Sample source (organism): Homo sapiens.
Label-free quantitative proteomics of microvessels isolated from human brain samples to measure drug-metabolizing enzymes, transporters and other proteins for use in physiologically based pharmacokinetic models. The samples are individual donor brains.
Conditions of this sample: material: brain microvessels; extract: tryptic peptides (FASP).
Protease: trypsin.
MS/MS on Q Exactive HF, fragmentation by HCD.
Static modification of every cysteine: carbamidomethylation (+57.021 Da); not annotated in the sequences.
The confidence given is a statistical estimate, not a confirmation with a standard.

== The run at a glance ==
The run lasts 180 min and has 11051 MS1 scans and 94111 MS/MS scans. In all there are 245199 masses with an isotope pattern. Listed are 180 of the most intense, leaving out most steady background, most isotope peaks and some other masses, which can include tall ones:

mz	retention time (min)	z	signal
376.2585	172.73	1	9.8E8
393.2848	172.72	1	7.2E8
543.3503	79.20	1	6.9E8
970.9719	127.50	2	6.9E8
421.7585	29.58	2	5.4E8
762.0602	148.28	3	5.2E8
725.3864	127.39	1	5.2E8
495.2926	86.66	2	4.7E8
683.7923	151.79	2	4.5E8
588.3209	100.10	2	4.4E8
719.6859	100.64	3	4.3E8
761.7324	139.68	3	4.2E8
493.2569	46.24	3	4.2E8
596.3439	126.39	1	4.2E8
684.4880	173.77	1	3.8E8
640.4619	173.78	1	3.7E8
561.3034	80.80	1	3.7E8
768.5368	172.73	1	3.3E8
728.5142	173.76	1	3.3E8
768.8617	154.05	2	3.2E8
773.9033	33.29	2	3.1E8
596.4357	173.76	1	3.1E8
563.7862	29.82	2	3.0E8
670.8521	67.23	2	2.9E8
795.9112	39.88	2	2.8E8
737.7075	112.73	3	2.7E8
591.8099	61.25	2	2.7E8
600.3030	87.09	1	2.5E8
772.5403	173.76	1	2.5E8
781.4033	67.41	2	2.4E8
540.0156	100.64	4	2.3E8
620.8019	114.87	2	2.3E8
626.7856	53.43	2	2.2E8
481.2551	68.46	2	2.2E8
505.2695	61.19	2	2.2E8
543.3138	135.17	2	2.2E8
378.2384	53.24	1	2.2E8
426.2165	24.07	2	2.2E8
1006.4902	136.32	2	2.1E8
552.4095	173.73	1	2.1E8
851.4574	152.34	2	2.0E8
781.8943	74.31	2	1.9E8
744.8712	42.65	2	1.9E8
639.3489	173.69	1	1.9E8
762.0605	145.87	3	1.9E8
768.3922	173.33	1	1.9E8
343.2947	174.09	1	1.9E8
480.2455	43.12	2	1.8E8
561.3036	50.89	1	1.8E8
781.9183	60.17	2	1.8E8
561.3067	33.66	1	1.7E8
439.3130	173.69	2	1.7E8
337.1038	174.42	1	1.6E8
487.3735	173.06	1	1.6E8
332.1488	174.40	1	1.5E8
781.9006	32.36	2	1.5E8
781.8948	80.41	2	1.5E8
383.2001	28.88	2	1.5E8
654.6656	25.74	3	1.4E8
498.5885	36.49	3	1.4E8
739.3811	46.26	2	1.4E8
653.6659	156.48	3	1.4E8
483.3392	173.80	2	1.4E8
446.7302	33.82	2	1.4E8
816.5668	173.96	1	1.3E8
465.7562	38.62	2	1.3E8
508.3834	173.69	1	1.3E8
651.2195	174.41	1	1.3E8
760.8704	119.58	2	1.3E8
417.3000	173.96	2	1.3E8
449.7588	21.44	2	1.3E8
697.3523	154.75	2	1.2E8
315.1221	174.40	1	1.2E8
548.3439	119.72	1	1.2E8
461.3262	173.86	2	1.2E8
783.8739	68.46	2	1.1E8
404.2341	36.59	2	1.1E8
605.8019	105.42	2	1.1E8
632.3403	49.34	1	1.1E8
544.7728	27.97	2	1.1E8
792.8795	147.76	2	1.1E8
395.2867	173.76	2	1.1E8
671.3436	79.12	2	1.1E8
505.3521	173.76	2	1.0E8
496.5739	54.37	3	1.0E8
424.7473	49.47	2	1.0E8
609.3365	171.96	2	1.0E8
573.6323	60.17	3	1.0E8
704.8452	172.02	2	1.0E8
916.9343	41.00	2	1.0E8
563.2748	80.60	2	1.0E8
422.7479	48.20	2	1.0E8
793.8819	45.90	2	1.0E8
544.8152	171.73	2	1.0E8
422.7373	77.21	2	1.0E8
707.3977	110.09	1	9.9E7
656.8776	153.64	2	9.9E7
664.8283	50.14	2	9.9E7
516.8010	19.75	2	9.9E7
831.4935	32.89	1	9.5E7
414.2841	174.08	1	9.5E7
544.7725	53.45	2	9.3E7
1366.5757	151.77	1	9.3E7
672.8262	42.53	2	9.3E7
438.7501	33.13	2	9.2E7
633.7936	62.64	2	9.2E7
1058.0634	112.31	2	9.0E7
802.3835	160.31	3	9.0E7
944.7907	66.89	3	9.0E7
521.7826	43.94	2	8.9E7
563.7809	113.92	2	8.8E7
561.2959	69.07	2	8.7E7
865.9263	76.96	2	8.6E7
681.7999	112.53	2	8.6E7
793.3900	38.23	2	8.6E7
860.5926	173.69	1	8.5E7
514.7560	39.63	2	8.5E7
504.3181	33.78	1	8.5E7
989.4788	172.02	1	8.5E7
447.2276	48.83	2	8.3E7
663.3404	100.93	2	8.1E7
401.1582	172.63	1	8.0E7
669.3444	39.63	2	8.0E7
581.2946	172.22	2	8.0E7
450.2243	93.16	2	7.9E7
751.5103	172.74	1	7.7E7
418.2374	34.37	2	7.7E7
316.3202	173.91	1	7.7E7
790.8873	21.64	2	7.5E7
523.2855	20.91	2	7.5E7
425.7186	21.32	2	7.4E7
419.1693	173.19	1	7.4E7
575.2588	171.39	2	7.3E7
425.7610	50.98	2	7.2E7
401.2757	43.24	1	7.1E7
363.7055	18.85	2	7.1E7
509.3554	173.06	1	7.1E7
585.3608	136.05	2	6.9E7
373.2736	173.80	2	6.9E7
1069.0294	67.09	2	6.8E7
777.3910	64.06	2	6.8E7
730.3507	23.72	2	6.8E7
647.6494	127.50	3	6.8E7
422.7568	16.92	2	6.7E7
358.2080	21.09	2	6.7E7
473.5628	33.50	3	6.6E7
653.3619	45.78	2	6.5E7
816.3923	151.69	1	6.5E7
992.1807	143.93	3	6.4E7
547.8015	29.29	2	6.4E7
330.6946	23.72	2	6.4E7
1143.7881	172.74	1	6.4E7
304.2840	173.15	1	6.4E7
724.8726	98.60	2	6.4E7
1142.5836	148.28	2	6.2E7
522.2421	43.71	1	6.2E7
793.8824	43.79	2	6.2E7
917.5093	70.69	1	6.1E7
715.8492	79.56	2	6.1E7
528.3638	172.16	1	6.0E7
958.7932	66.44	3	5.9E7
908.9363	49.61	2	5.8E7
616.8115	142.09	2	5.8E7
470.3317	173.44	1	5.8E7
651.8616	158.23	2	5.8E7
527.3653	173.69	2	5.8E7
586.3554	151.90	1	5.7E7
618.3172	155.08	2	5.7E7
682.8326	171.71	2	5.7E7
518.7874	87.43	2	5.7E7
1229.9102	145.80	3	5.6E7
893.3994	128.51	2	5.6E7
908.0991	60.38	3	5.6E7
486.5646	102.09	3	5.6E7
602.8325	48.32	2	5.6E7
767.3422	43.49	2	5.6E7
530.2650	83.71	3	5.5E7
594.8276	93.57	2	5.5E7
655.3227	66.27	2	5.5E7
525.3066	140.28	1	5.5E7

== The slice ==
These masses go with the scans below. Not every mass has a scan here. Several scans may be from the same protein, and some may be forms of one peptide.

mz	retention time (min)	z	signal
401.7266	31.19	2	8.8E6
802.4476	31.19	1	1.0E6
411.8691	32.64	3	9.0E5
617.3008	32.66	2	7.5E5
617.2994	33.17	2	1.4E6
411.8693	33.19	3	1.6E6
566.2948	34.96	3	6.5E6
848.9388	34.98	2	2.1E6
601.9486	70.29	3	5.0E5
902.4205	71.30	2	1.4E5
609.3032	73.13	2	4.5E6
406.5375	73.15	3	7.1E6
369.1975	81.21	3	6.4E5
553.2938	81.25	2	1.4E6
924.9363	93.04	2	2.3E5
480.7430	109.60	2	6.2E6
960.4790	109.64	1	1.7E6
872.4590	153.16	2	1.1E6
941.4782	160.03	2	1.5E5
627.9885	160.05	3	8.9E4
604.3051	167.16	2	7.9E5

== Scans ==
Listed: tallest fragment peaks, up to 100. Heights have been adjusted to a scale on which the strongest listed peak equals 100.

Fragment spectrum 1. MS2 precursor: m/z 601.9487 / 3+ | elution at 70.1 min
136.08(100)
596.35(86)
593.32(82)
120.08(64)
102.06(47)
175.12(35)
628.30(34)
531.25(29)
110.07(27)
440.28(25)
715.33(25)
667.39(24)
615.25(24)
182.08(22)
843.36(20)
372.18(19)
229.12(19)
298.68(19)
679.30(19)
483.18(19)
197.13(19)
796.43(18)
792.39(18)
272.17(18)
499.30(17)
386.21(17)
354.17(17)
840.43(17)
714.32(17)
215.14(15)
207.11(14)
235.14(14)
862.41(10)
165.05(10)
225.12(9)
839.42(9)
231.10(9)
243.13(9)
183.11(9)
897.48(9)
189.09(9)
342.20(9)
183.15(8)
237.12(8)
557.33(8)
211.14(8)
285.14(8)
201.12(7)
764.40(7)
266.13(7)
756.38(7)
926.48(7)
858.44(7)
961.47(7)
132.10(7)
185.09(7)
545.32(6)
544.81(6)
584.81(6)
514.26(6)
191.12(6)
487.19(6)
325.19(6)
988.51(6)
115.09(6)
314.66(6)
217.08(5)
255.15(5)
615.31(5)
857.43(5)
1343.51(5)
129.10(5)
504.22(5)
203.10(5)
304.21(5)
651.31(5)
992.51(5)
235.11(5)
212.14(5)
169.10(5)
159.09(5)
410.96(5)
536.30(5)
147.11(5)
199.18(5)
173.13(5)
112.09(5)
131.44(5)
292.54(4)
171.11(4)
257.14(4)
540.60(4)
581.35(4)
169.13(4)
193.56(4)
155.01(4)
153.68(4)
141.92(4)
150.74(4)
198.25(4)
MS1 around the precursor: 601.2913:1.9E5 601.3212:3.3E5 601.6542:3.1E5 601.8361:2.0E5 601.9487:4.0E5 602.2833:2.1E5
Candidate peptides:
1. HFSDQVEVFSPPGSDR [confident]
From: Collagen alpha-2(VI) chain (COL6A2, P12110)
Explained peaks: {"102.06": "immonium E", "110.07": "immonium H", "112.09": "immonium R-NH3", "120.08": "immonium F", "175.12": "y1", "257.14": "a2", "266.13": "y5(2+)", "285.14": "b2", "314.66": "y6(2+)", "487.19": "b4", "531.25": "y5", "615.25": "b5", "628.30": "y6", "714.32": "b6", "715.33": "y7", "843.36": "b7", "862.41": "y8", "961.47": "y9"}

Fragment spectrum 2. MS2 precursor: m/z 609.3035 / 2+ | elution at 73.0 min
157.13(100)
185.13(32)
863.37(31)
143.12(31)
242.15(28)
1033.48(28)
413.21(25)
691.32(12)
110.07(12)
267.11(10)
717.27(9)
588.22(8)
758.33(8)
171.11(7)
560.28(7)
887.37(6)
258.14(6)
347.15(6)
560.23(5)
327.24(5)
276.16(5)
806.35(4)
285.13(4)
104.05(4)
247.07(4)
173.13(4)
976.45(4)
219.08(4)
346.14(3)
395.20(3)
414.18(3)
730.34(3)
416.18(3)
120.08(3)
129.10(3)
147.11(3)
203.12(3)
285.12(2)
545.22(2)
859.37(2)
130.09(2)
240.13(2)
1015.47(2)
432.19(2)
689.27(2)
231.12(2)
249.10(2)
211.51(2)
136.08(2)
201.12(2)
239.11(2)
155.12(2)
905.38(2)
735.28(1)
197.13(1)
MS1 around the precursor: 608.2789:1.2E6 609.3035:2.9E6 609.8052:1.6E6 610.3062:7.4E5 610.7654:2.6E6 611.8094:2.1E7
Candidate peptides:
1. AIGIGDMFHEK [confident]
From: Collagen alpha-2(VI) chain (COL6A2, P12110)
Explained peaks: {"104.05": "immonium M", "110.07": "immonium H", "120.08": "immonium F", "129.10": "y1-H2O", "130.09": "y1-NH3", "143.12": "int. IG-CO", "147.11": "y1", "157.13": "a2", "171.11": "int. IG", "185.13": "b2", "219.08": "int. DM-CO", "239.11": "int. HE-CO", "242.15": "b3", "247.07": "int. DM", "249.10": "int. HE-H2O", "258.14": "y2-H2O", "267.11": "int. HE", "276.16": "y2", "285.13": "int. FH", "395.20": "y3-H2O", "413.21": "y3", "414.18": "int. FHE", "416.18": "int. MFH", "432.19": "y7(2+)", "545.22": "int. MFHE", "560.28": "y4", "691.32": "y5", "806.35": "y6", "863.37": "y7", "976.45": "y8", "1015.47": "y9-H2O", "1033.48": "y9"}

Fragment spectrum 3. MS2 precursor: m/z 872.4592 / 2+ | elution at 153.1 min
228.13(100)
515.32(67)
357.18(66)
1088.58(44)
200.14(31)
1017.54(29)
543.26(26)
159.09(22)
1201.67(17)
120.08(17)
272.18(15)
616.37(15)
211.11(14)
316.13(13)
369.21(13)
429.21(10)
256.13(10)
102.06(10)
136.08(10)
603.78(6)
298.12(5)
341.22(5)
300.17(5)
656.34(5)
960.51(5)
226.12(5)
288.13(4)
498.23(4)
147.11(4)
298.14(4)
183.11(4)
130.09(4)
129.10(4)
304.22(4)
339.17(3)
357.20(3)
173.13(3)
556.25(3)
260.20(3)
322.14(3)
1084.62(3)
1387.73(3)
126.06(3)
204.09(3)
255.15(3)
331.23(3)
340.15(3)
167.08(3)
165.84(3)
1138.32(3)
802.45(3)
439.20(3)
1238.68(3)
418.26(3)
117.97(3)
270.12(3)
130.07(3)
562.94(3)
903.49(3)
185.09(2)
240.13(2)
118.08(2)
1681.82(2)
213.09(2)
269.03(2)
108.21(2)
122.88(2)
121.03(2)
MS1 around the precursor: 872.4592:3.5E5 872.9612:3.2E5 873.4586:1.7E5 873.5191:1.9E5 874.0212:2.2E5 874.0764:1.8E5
Candidate peptides:
1. NLEWIAGGTWTPSALK [confident]
From: Collagen alpha-2(VI) chain (COL6A2, P12110)
Explained peaks: {"102.06": "immonium E", "129.10": "y1-H2O", "130.09": "y1-NH3", "147.11": "y1", "159.09": "immonium W", "167.08": "int. PS-H2O", "185.09": "int. PS", "200.14": "a2", "211.11": "b2-NH3", "228.13": "b2", "256.13": "int. PSA", "260.20": "y2", "270.12": "int. TW-H2O", "272.18": "int. WI-CO", "288.13": "int. TW", "298.12": "int. EW-H2O", "300.17": "int. WI", "316.13": "int. EW", "331.23": "y3", "339.17": "b3-H2O", "340.15": "b3-NH3", "357.18": "b3", "369.21": "int. PSAL", "418.26": "y4", "429.21": "int. LEW", "515.32": "y5", "543.26": "b4", "616.37": "y6", "656.34": "b5", "802.45": "y7", "903.49": "y8", "960.51": "y9", "1017.54": "y10", "1088.58": "y11", "1201.67": "y12", "1387.73": "y13"}

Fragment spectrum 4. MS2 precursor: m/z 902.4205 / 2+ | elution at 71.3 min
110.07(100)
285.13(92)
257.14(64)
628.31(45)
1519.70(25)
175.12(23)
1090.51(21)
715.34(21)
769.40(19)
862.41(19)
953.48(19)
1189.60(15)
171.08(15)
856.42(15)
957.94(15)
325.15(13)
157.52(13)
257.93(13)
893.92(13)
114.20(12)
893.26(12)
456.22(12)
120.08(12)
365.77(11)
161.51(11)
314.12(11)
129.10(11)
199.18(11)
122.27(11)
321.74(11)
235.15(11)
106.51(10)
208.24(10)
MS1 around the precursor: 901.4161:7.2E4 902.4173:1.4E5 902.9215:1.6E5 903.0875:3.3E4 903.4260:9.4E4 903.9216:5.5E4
Same neutral mass as scan 1, in a different charge state. The peaks in common include that scan's b2, y1, y6, y7 and y8.
Candidate peptides:
1. HFSDQVEVFSPPGSDR [fairly confident]
From: Collagen alpha-2(VI) chain (COL6A2, P12110)
Explained peaks: {"110.07": "immonium H", "120.08": "immonium F", "175.12": "y1", "257.14": "a2", "285.13": "b2", "628.31": "y6", "715.34": "y7", "862.41": "y8", "893.92": "precursor-NH3(2+)", "1090.51": "y10", "1189.60": "y11", "1519.70": "y14"}

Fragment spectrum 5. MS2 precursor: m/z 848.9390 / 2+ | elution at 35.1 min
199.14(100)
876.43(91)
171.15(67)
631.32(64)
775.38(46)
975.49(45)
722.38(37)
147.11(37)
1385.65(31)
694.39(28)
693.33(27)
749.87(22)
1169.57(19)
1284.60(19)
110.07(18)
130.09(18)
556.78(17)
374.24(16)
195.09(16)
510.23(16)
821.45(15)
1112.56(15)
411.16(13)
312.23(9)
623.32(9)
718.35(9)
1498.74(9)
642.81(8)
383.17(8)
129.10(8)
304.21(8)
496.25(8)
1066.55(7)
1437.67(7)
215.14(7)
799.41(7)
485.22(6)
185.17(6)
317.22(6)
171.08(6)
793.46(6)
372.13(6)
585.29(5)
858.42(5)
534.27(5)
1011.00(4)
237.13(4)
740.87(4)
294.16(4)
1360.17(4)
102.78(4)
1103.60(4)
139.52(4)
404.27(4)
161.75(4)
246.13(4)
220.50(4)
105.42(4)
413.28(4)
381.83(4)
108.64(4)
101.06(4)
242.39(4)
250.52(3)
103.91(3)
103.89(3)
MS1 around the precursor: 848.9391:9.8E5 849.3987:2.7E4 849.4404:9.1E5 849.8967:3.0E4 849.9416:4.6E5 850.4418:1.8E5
Candidate peptides:
1. VVITDGHVTGSPCGGIK [confident]
From: Collagen alpha-2(VI) chain (COL6A2, P12110)
Explained peaks: {"110.07": "immonium H", "129.10": "y1-H2O", "130.09": "y1-NH3", "147.11": "y1", "171.15": "a2", "195.09": "int. GH", "199.14": "b2", "215.14": "int. IT", "237.13": "int. HV", "294.16": "int. GHV", "312.23": "b3", "317.22": "y3", "372.13": "int. PCGG", "374.24": "y4", "411.16": "int. TDGH", "413.28": "b4", "485.22": "int. PCGGI", "534.27": "y5", "556.78": "y11(2+)", "585.29": "y12(2+)", "631.32": "y6", "642.81": "y13(2+)", "693.33": "y14(2+)", "694.39": "a7", "718.35": "y7", "722.38": "b7", "740.87": "y15-H2O(2+)", "749.87": "y15(2+)", "775.38": "y8", "793.46": "a8", "799.41": "y16(2+)", "821.45": "b8", "858.42": "y9-H2O", "876.43": "y9", "975.49": "y10", "1066.55": "b11", "1112.56": "y11", "1169.57": "y12", "1284.60": "y13", "1385.65": "y14", "1437.67": "b15", "1498.74": "y15"}

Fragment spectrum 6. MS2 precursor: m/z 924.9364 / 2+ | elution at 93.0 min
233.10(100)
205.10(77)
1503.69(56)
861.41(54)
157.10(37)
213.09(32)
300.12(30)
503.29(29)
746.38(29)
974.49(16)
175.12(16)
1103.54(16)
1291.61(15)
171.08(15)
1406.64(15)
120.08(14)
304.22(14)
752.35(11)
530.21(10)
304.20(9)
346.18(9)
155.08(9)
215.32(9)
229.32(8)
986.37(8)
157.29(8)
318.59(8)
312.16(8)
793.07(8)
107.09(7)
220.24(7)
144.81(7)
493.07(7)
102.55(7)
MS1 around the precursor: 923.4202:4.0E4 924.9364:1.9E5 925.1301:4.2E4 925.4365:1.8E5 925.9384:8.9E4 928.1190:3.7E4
Candidate peptides:
1. TMLPDSTEIDQDTINR [confident]
From: Collagen alpha-2(VI) chain (COL6A2, P12110)
Explained peaks: {"175.12": "y1", "205.10": "a2", "213.09": "int. PD", "233.10": "b2", "300.12": "int. PDS", "346.18": "b3", "503.29": "y4", "530.21": "int. PDSTE", "746.38": "y6", "752.35": "y13(2+)", "861.41": "y7", "974.49": "y8", "1103.54": "y9", "1291.61": "y11", "1406.64": "y12", "1503.69": "y13"}

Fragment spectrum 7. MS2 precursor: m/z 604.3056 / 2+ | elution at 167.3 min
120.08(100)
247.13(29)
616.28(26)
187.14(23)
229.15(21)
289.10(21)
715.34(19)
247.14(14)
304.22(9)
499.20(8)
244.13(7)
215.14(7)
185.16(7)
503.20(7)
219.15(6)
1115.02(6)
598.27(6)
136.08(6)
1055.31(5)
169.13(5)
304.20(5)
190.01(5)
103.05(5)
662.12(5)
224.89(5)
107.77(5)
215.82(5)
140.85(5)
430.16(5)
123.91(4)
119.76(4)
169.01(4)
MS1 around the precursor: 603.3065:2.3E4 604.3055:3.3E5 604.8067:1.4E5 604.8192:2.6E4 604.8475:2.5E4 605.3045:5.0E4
Candidate peptides:
1. CGALDVVFVID [fairly confident]
From: Collagen alpha-2(VI) chain (COL6A2, P12110)
Explained peaks: {"120.08": "immonium F", "219.15": "int. VF-CO", "247.13": "y2", "247.14": "int. VF", "289.10": "b3", "499.20": "b5-H2O", "598.27": "b6-H2O", "616.28": "b6", "715.34": "b7"}

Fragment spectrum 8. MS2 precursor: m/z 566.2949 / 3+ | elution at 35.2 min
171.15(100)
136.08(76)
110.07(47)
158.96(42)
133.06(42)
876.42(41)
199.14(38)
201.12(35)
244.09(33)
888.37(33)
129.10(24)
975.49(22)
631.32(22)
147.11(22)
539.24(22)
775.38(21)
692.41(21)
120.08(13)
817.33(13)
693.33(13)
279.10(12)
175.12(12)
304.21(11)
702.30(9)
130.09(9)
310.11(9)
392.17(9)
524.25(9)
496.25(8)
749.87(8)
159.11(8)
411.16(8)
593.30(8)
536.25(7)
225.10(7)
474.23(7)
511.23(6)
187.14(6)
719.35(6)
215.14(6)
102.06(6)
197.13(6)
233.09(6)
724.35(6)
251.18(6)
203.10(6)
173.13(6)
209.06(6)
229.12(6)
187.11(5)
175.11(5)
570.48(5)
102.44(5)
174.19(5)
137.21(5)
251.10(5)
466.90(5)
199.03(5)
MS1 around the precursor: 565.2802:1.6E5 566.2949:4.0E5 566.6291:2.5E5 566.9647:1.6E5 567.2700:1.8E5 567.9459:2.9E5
Same neutral mass as scan 5, at another charge and at about the same time. Recurring here: scan 5's b2, y1, y6, y8, y9, y10, y14(2+) and y15(2+).
Candidate peptides:
1. VVITDGHVTGSPCGGIK [confident]
From: Collagen alpha-2(VI) chain (COL6A2, P12110)
Explained peaks: {"110.07": "immonium H", "129.10": "y1-H2O", "130.09": "y1-NH3", "147.11": "y1", "159.11": "y3(2+)", "171.15": "a2", "199.14": "b2", "310.11": "int. DGH", "411.16": "int. TDGH", "631.32": "y6", "693.33": "y14(2+)", "719.35": "b15(2+)", "749.87": "y15(2+)", "775.38": "y8", "876.42": "y9", "975.49": "y10"}

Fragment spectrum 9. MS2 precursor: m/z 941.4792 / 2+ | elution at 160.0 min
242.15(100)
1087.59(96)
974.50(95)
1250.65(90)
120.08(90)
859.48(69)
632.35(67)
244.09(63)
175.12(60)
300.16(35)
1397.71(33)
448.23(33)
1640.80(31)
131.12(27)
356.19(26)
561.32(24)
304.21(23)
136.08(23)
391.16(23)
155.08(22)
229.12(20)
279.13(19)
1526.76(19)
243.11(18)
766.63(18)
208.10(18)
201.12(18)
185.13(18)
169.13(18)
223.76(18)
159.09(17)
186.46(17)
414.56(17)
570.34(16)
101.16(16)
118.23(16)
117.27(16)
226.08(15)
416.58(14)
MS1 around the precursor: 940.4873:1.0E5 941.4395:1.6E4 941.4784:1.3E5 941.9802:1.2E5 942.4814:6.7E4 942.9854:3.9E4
Candidate peptides:
1. LQNEFYLDQVALSWR [confident]
From: Collagen alpha-2(VI) chain (COL6A2, P12110)
Explained peaks: {"120.08": "immonium F", "136.08": "immonium Y", "159.09": "immonium W", "175.12": "y1", "185.13": "int. AL", "201.12": "int. LS", "226.08": "int. NE-H2O", "229.12": "int. LD", "242.15": "b2", "243.11": "int. QN", "244.09": "int. NE", "356.19": "b3", "391.16": "int. NEF", "448.23": "y3", "561.32": "y4", "632.35": "y5", "859.48": "y7", "974.50": "y8", "1087.59": "y9", "1250.65": "y10", "1397.71": "y11", "1526.76": "y12", "1640.80": "y13"}

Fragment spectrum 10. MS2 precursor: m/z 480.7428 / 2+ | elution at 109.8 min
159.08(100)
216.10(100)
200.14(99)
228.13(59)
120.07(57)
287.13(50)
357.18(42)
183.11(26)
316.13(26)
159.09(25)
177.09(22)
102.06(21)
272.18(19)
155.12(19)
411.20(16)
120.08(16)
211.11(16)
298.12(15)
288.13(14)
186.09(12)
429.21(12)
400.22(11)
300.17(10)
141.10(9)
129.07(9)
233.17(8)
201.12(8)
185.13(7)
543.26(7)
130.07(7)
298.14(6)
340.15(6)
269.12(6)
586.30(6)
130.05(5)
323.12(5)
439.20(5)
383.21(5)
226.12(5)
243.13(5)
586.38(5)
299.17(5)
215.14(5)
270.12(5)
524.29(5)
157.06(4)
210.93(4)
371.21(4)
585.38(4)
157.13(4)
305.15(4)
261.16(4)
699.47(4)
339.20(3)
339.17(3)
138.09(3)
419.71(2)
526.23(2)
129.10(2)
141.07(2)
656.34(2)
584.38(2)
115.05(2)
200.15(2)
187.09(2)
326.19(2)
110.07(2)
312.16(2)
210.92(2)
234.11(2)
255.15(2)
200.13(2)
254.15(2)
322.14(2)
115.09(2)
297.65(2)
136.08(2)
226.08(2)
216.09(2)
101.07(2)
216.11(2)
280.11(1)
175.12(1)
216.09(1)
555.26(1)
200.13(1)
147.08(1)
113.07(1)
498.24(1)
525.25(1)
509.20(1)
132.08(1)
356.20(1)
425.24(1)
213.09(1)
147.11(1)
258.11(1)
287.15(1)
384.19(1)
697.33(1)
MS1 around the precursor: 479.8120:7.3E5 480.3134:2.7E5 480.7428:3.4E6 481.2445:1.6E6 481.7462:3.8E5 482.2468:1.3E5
Compared with scan 3, this peptide measures about 783.43 Da lighter. Recurring here: scan 3's b2, b3, b4 and b5. Shifted by that mass: scan 3's y10 to 234.11 (y3 here), y11 to 305.15 (y4 here).
Candidate peptides:
1. NLEWIAGGT [confident]
From: Collagen alpha-2(VI) chain (COL6A2, P12110)
Explained peaks: {"101.07": "int. AG-CO", "102.06": "y1-H2O", "115.05": "int. GG", "120.07": "y1", "129.07": "int. AG", "157.13": "int. IA-CO", "159.08": "y2-H2O", "159.09": "immonium W", "177.09": "y2", "185.13": "int. IA", "186.09": "int. AGG", "200.14": "a2", "211.11": "b2-NH3", "215.14": "int. LE-CO", "216.10": "y3-H2O", "228.13": "b2", "234.11": "y3", "243.13": "int. LE", "272.18": "int. WI-CO", "287.13": "y4-H2O", "288.13": "int. EW-CO", "298.12": "int. EW-H2O", "299.17": "int. IAGG", "300.17": "int. WI", "305.15": "y4", "316.13": "int. EW", "339.17": "b3-H2O", "340.15": "b3-NH3", "357.18": "b3", "371.21": "int. WIA", "400.22": "y5-H2O", "411.20": "int. LEW-H2O", "429.21": "int. LEW", "525.25": "b4-H2O", "526.23": "b4-NH3", "543.26": "b4", "586.30": "y6-H2O", "656.34": "b5"}

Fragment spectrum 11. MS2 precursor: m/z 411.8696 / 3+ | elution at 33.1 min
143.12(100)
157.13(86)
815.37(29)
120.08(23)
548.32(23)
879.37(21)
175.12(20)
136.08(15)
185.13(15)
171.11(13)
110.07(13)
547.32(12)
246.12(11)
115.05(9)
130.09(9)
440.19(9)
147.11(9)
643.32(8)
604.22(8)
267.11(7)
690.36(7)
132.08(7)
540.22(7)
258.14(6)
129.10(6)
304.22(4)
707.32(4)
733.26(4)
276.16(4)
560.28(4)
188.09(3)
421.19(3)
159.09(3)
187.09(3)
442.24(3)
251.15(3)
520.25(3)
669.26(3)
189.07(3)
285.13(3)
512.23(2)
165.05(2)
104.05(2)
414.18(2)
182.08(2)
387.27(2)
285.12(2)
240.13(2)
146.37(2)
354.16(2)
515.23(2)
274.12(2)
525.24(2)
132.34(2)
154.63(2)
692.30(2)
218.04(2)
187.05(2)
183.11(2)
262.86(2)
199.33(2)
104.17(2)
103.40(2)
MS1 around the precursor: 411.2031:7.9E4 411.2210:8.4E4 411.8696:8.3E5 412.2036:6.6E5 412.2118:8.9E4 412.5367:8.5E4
Compared with scan 2, this peptide measures about 15.99 Da heavier. Recurring here: that scan's b2, y1, y2 and y4. Moved by the same mass, divided by the ion's charge: that scan's y5 to 707.32, y7 to 879.37, y7(2+) to 440.19.
Candidate peptides:
1. AIGIGDM[Oxidation]FHEK [confident]
From: Collagen alpha-2(VI) chain (COL6A2, P12110)
Explained peaks: {"104.05": "immonium M", "110.07": "immonium H", "120.08": "immonium F", "129.10": "y1-H2O", "130.09": "y1-NH3", "147.11": "y1", "157.13": "a2", "185.13": "b2", "258.14": "y2-H2O", "276.16": "y2", "354.16": "y5(2+)", "414.18": "int. FHE", "440.19": "y7(2+)", "525.24": "y9(2+)", "560.28": "y4", "643.32": "y5-CH4SO", "707.32": "y5", "815.37": "y7-CH4SO", "879.37": "y7"}

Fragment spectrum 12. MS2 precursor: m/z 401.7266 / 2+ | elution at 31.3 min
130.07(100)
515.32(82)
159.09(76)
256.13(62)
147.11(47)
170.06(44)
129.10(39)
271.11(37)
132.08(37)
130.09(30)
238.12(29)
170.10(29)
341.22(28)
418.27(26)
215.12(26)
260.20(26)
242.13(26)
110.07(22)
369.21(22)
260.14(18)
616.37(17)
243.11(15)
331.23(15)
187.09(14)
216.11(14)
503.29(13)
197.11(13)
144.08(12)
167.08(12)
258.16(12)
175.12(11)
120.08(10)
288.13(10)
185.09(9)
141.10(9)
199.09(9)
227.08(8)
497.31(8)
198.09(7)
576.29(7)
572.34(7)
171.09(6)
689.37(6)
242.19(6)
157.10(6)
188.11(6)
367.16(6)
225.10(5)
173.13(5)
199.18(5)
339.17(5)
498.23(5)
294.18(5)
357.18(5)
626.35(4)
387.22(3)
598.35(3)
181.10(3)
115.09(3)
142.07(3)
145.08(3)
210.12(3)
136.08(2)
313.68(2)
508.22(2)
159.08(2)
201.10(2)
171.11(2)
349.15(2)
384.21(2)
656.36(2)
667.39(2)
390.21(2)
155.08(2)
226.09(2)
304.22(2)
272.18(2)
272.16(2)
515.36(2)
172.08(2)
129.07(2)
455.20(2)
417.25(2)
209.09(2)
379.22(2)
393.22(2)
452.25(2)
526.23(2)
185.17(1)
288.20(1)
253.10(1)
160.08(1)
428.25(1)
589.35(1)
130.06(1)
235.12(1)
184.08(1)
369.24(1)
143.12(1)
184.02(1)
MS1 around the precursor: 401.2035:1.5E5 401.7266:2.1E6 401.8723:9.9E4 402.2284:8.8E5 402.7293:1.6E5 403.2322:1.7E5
Against scan 3, this peptide measures about 941.47 Da lighter. Shared peaks include scan 3's y1, y2, y3, y4, y5 and y6.
Candidate peptides:
1. WTPSALK [confident]
From: Collagen alpha-2(VI) chain (COL6A2, P12110)
Explained peaks: {"129.10": "y1-H2O", "130.09": "y1-NH3", "147.11": "y1", "159.09": "immonium W", "238.12": "int. PSA-H2O", "242.19": "y2-H2O", "256.13": "int. PSA", "258.16": "y5(2+)", "260.14": "a2", "260.20": "y2", "272.16": "int. SAL", "288.13": "b2", "331.23": "y3", "357.18": "int. TPSA", "369.21": "int. PSAL", "393.22": "precursor-NH3(2+)", "418.27": "y4", "497.31": "y5-H2O", "515.32": "y5", "598.35": "y6-H2O", "616.37": "y6"}

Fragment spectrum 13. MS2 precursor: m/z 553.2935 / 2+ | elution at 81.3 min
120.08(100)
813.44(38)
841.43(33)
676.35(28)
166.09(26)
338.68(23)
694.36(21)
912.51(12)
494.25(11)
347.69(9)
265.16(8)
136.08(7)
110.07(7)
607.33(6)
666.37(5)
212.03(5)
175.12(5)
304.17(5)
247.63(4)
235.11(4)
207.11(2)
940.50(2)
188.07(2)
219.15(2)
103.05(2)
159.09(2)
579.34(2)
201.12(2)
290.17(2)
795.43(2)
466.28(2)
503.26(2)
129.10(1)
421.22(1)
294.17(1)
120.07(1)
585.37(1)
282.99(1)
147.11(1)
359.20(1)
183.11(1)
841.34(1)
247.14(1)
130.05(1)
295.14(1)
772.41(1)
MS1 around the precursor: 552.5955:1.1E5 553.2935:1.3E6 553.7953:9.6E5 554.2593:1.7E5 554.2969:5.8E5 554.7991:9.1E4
Candidate peptides:
1. RHAELSFVF [confident]
From: Collagen alpha-2(VI) chain (COL6A2, P12110)
Explained peaks: {"110.07": "immonium H", "120.08": "immonium F", "166.09": "y1", "183.11": "int. LS-H2O", "201.12": "int. LS", "207.11": "int. SF-CO", "235.11": "int. SF", "247.14": "y2-H2O", "247.63": "b4(2+)", "265.16": "y2", "294.17": "b2", "304.17": "b5(2+)", "338.68": "b6-H2O(2+)", "347.69": "b6(2+)", "421.22": "b7(2+)", "494.25": "b4", "579.34": "a5", "607.33": "b5", "666.37": "a6", "676.35": "b6-H2O", "694.36": "b6", "813.44": "a7", "841.43": "b7", "912.51": "a8", "940.50": "b8"}

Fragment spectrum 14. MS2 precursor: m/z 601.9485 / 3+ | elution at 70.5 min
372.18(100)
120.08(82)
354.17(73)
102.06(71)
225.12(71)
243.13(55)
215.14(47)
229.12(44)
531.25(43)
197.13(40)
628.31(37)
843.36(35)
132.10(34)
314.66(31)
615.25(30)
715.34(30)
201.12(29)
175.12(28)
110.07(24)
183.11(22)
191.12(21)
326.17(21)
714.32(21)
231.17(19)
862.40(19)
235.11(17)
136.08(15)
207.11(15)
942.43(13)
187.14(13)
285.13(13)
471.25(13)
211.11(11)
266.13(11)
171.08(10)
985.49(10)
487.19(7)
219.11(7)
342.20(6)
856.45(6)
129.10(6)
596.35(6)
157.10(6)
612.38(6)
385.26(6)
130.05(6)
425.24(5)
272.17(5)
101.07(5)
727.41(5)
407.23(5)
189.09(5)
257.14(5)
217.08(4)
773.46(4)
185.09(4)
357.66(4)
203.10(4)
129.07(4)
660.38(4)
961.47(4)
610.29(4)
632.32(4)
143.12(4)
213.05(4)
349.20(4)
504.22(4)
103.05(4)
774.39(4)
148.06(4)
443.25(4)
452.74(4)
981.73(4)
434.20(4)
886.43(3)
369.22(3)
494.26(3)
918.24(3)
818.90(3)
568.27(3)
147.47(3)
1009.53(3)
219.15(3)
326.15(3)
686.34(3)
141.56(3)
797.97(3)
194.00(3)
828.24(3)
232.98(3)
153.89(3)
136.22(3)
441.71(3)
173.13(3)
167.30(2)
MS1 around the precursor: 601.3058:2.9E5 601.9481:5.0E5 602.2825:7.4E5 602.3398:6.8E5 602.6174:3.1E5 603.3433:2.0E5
Same precursor as scan 1 and at about the same time. The peaks in common include scan 1's y1, y5, y5(2+), y6, y6(2+), y7, y8 and y9.
Candidate peptides:
1. HFSDQVEVFSPPGSDR [confident]
From: Collagen alpha-2(VI) chain (COL6A2, P12110)
Explained peaks: {"101.07": "immonium Q", "102.06": "immonium E", "110.07": "immonium H", "120.08": "immonium F", "175.12": "y1", "257.14": "a2", "266.13": "y5(2+)", "285.13": "b2", "314.66": "y6(2+)", "357.66": "b6(2+)", "434.20": "y4", "487.19": "b4", "531.25": "y5", "610.29": "y6-H2O", "615.25": "b5", "628.31": "y6", "714.32": "b6", "715.34": "y7", "843.36": "b7", "862.40": "y8", "942.43": "b8", "961.47": "y9"}

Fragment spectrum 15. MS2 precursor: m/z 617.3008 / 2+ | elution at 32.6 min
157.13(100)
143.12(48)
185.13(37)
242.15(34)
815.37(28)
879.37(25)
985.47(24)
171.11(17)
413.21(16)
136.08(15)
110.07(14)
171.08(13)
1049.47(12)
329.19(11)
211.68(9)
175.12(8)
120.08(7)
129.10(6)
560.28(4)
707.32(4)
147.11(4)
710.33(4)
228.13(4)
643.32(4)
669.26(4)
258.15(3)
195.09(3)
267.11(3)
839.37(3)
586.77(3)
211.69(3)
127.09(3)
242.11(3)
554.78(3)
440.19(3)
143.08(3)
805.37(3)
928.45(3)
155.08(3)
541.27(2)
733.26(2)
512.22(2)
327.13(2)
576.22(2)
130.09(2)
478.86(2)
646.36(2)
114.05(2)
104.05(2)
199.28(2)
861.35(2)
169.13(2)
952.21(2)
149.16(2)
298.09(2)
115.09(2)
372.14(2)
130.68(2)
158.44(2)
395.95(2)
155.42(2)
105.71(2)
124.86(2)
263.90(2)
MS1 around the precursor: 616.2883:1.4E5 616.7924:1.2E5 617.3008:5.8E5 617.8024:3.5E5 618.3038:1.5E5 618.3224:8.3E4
The same neutral mass as scan 11, at another charge. Shared peaks include scan 11's b2, y1, y4, y5, y7 and y7(2+).
Candidate peptides:
1. AIGIGDM[Oxidation]FHEK [confident]
From: Collagen alpha-2(VI) chain (COL6A2, P12110)
Explained peaks: {"104.05": "immonium M", "110.07": "immonium H", "120.08": "immonium F", "129.10": "y1-H2O", "130.09": "y1-NH3", "143.12": "int. IG-CO", "147.11": "y1", "157.13": "a2", "171.11": "int. IG", "185.13": "b2", "228.13": "int. GIG", "242.15": "b3", "258.15": "y2-H2O", "267.11": "int. HE", "413.21": "y3", "440.19": "y7(2+)", "560.28": "y4", "643.32": "y5-CH4SO", "707.32": "y5", "815.37": "y7-CH4SO", "861.35": "y7-H2O", "879.37": "y7", "928.45": "y8-CH4SO", "985.47": "y9-CH4SO", "1049.47": "y9"}

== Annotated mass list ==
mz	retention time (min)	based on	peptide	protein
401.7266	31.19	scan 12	WTPSALK	COL6A2
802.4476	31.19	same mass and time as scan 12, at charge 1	WTPSALK	COL6A2
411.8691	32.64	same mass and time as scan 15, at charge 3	AIGIGDM[Oxidation]FHEK	COL6A2
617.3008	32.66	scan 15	AIGIGDM[Oxidation]FHEK	COL6A2
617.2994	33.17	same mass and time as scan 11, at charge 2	AIGIGDM[Oxidation]FHEK	COL6A2
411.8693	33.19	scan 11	AIGIGDM[Oxidation]FHEK	COL6A2
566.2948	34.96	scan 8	VVITDGHVTGSPCGGIK	COL6A2
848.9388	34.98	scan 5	VVITDGHVTGSPCGGIK	COL6A2
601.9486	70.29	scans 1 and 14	HFSDQVEVFSPPGSDR	COL6A2
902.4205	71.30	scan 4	HFSDQVEVFSPPGSDR	COL6A2
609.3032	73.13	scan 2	AIGIGDMFHEK	COL6A2
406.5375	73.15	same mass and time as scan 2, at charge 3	AIGIGDMFHEK	COL6A2
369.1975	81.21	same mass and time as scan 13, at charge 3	RHAELSFVF	COL6A2
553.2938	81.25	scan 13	RHAELSFVF	COL6A2
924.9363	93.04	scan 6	TMLPDSTEIDQDTINR	COL6A2
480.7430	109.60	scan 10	NLEWIAGGT	COL6A2
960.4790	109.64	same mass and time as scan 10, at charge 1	NLEWIAGGT	COL6A2
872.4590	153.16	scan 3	NLEWIAGGTWTPSALK	COL6A2
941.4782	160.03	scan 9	LQNEFYLDQVALSWR	COL6A2
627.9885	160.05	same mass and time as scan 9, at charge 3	LQNEFYLDQVALSWR	COL6A2
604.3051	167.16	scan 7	CGALDVVFVID	COL6A2

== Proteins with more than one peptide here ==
- Scans 1, 2, 3, 4, 5, 6, 7, 8, 9, 10, 11, 12, 13, 14 and 15: 10 peptides of Collagen alpha-2(VI) chain (COL6A2, P12110). These scans cover residues 81-95, 100-115, 158-174, 218-233, 611-621, 693-708, 756-766 and 938-946 of its 1019 residues.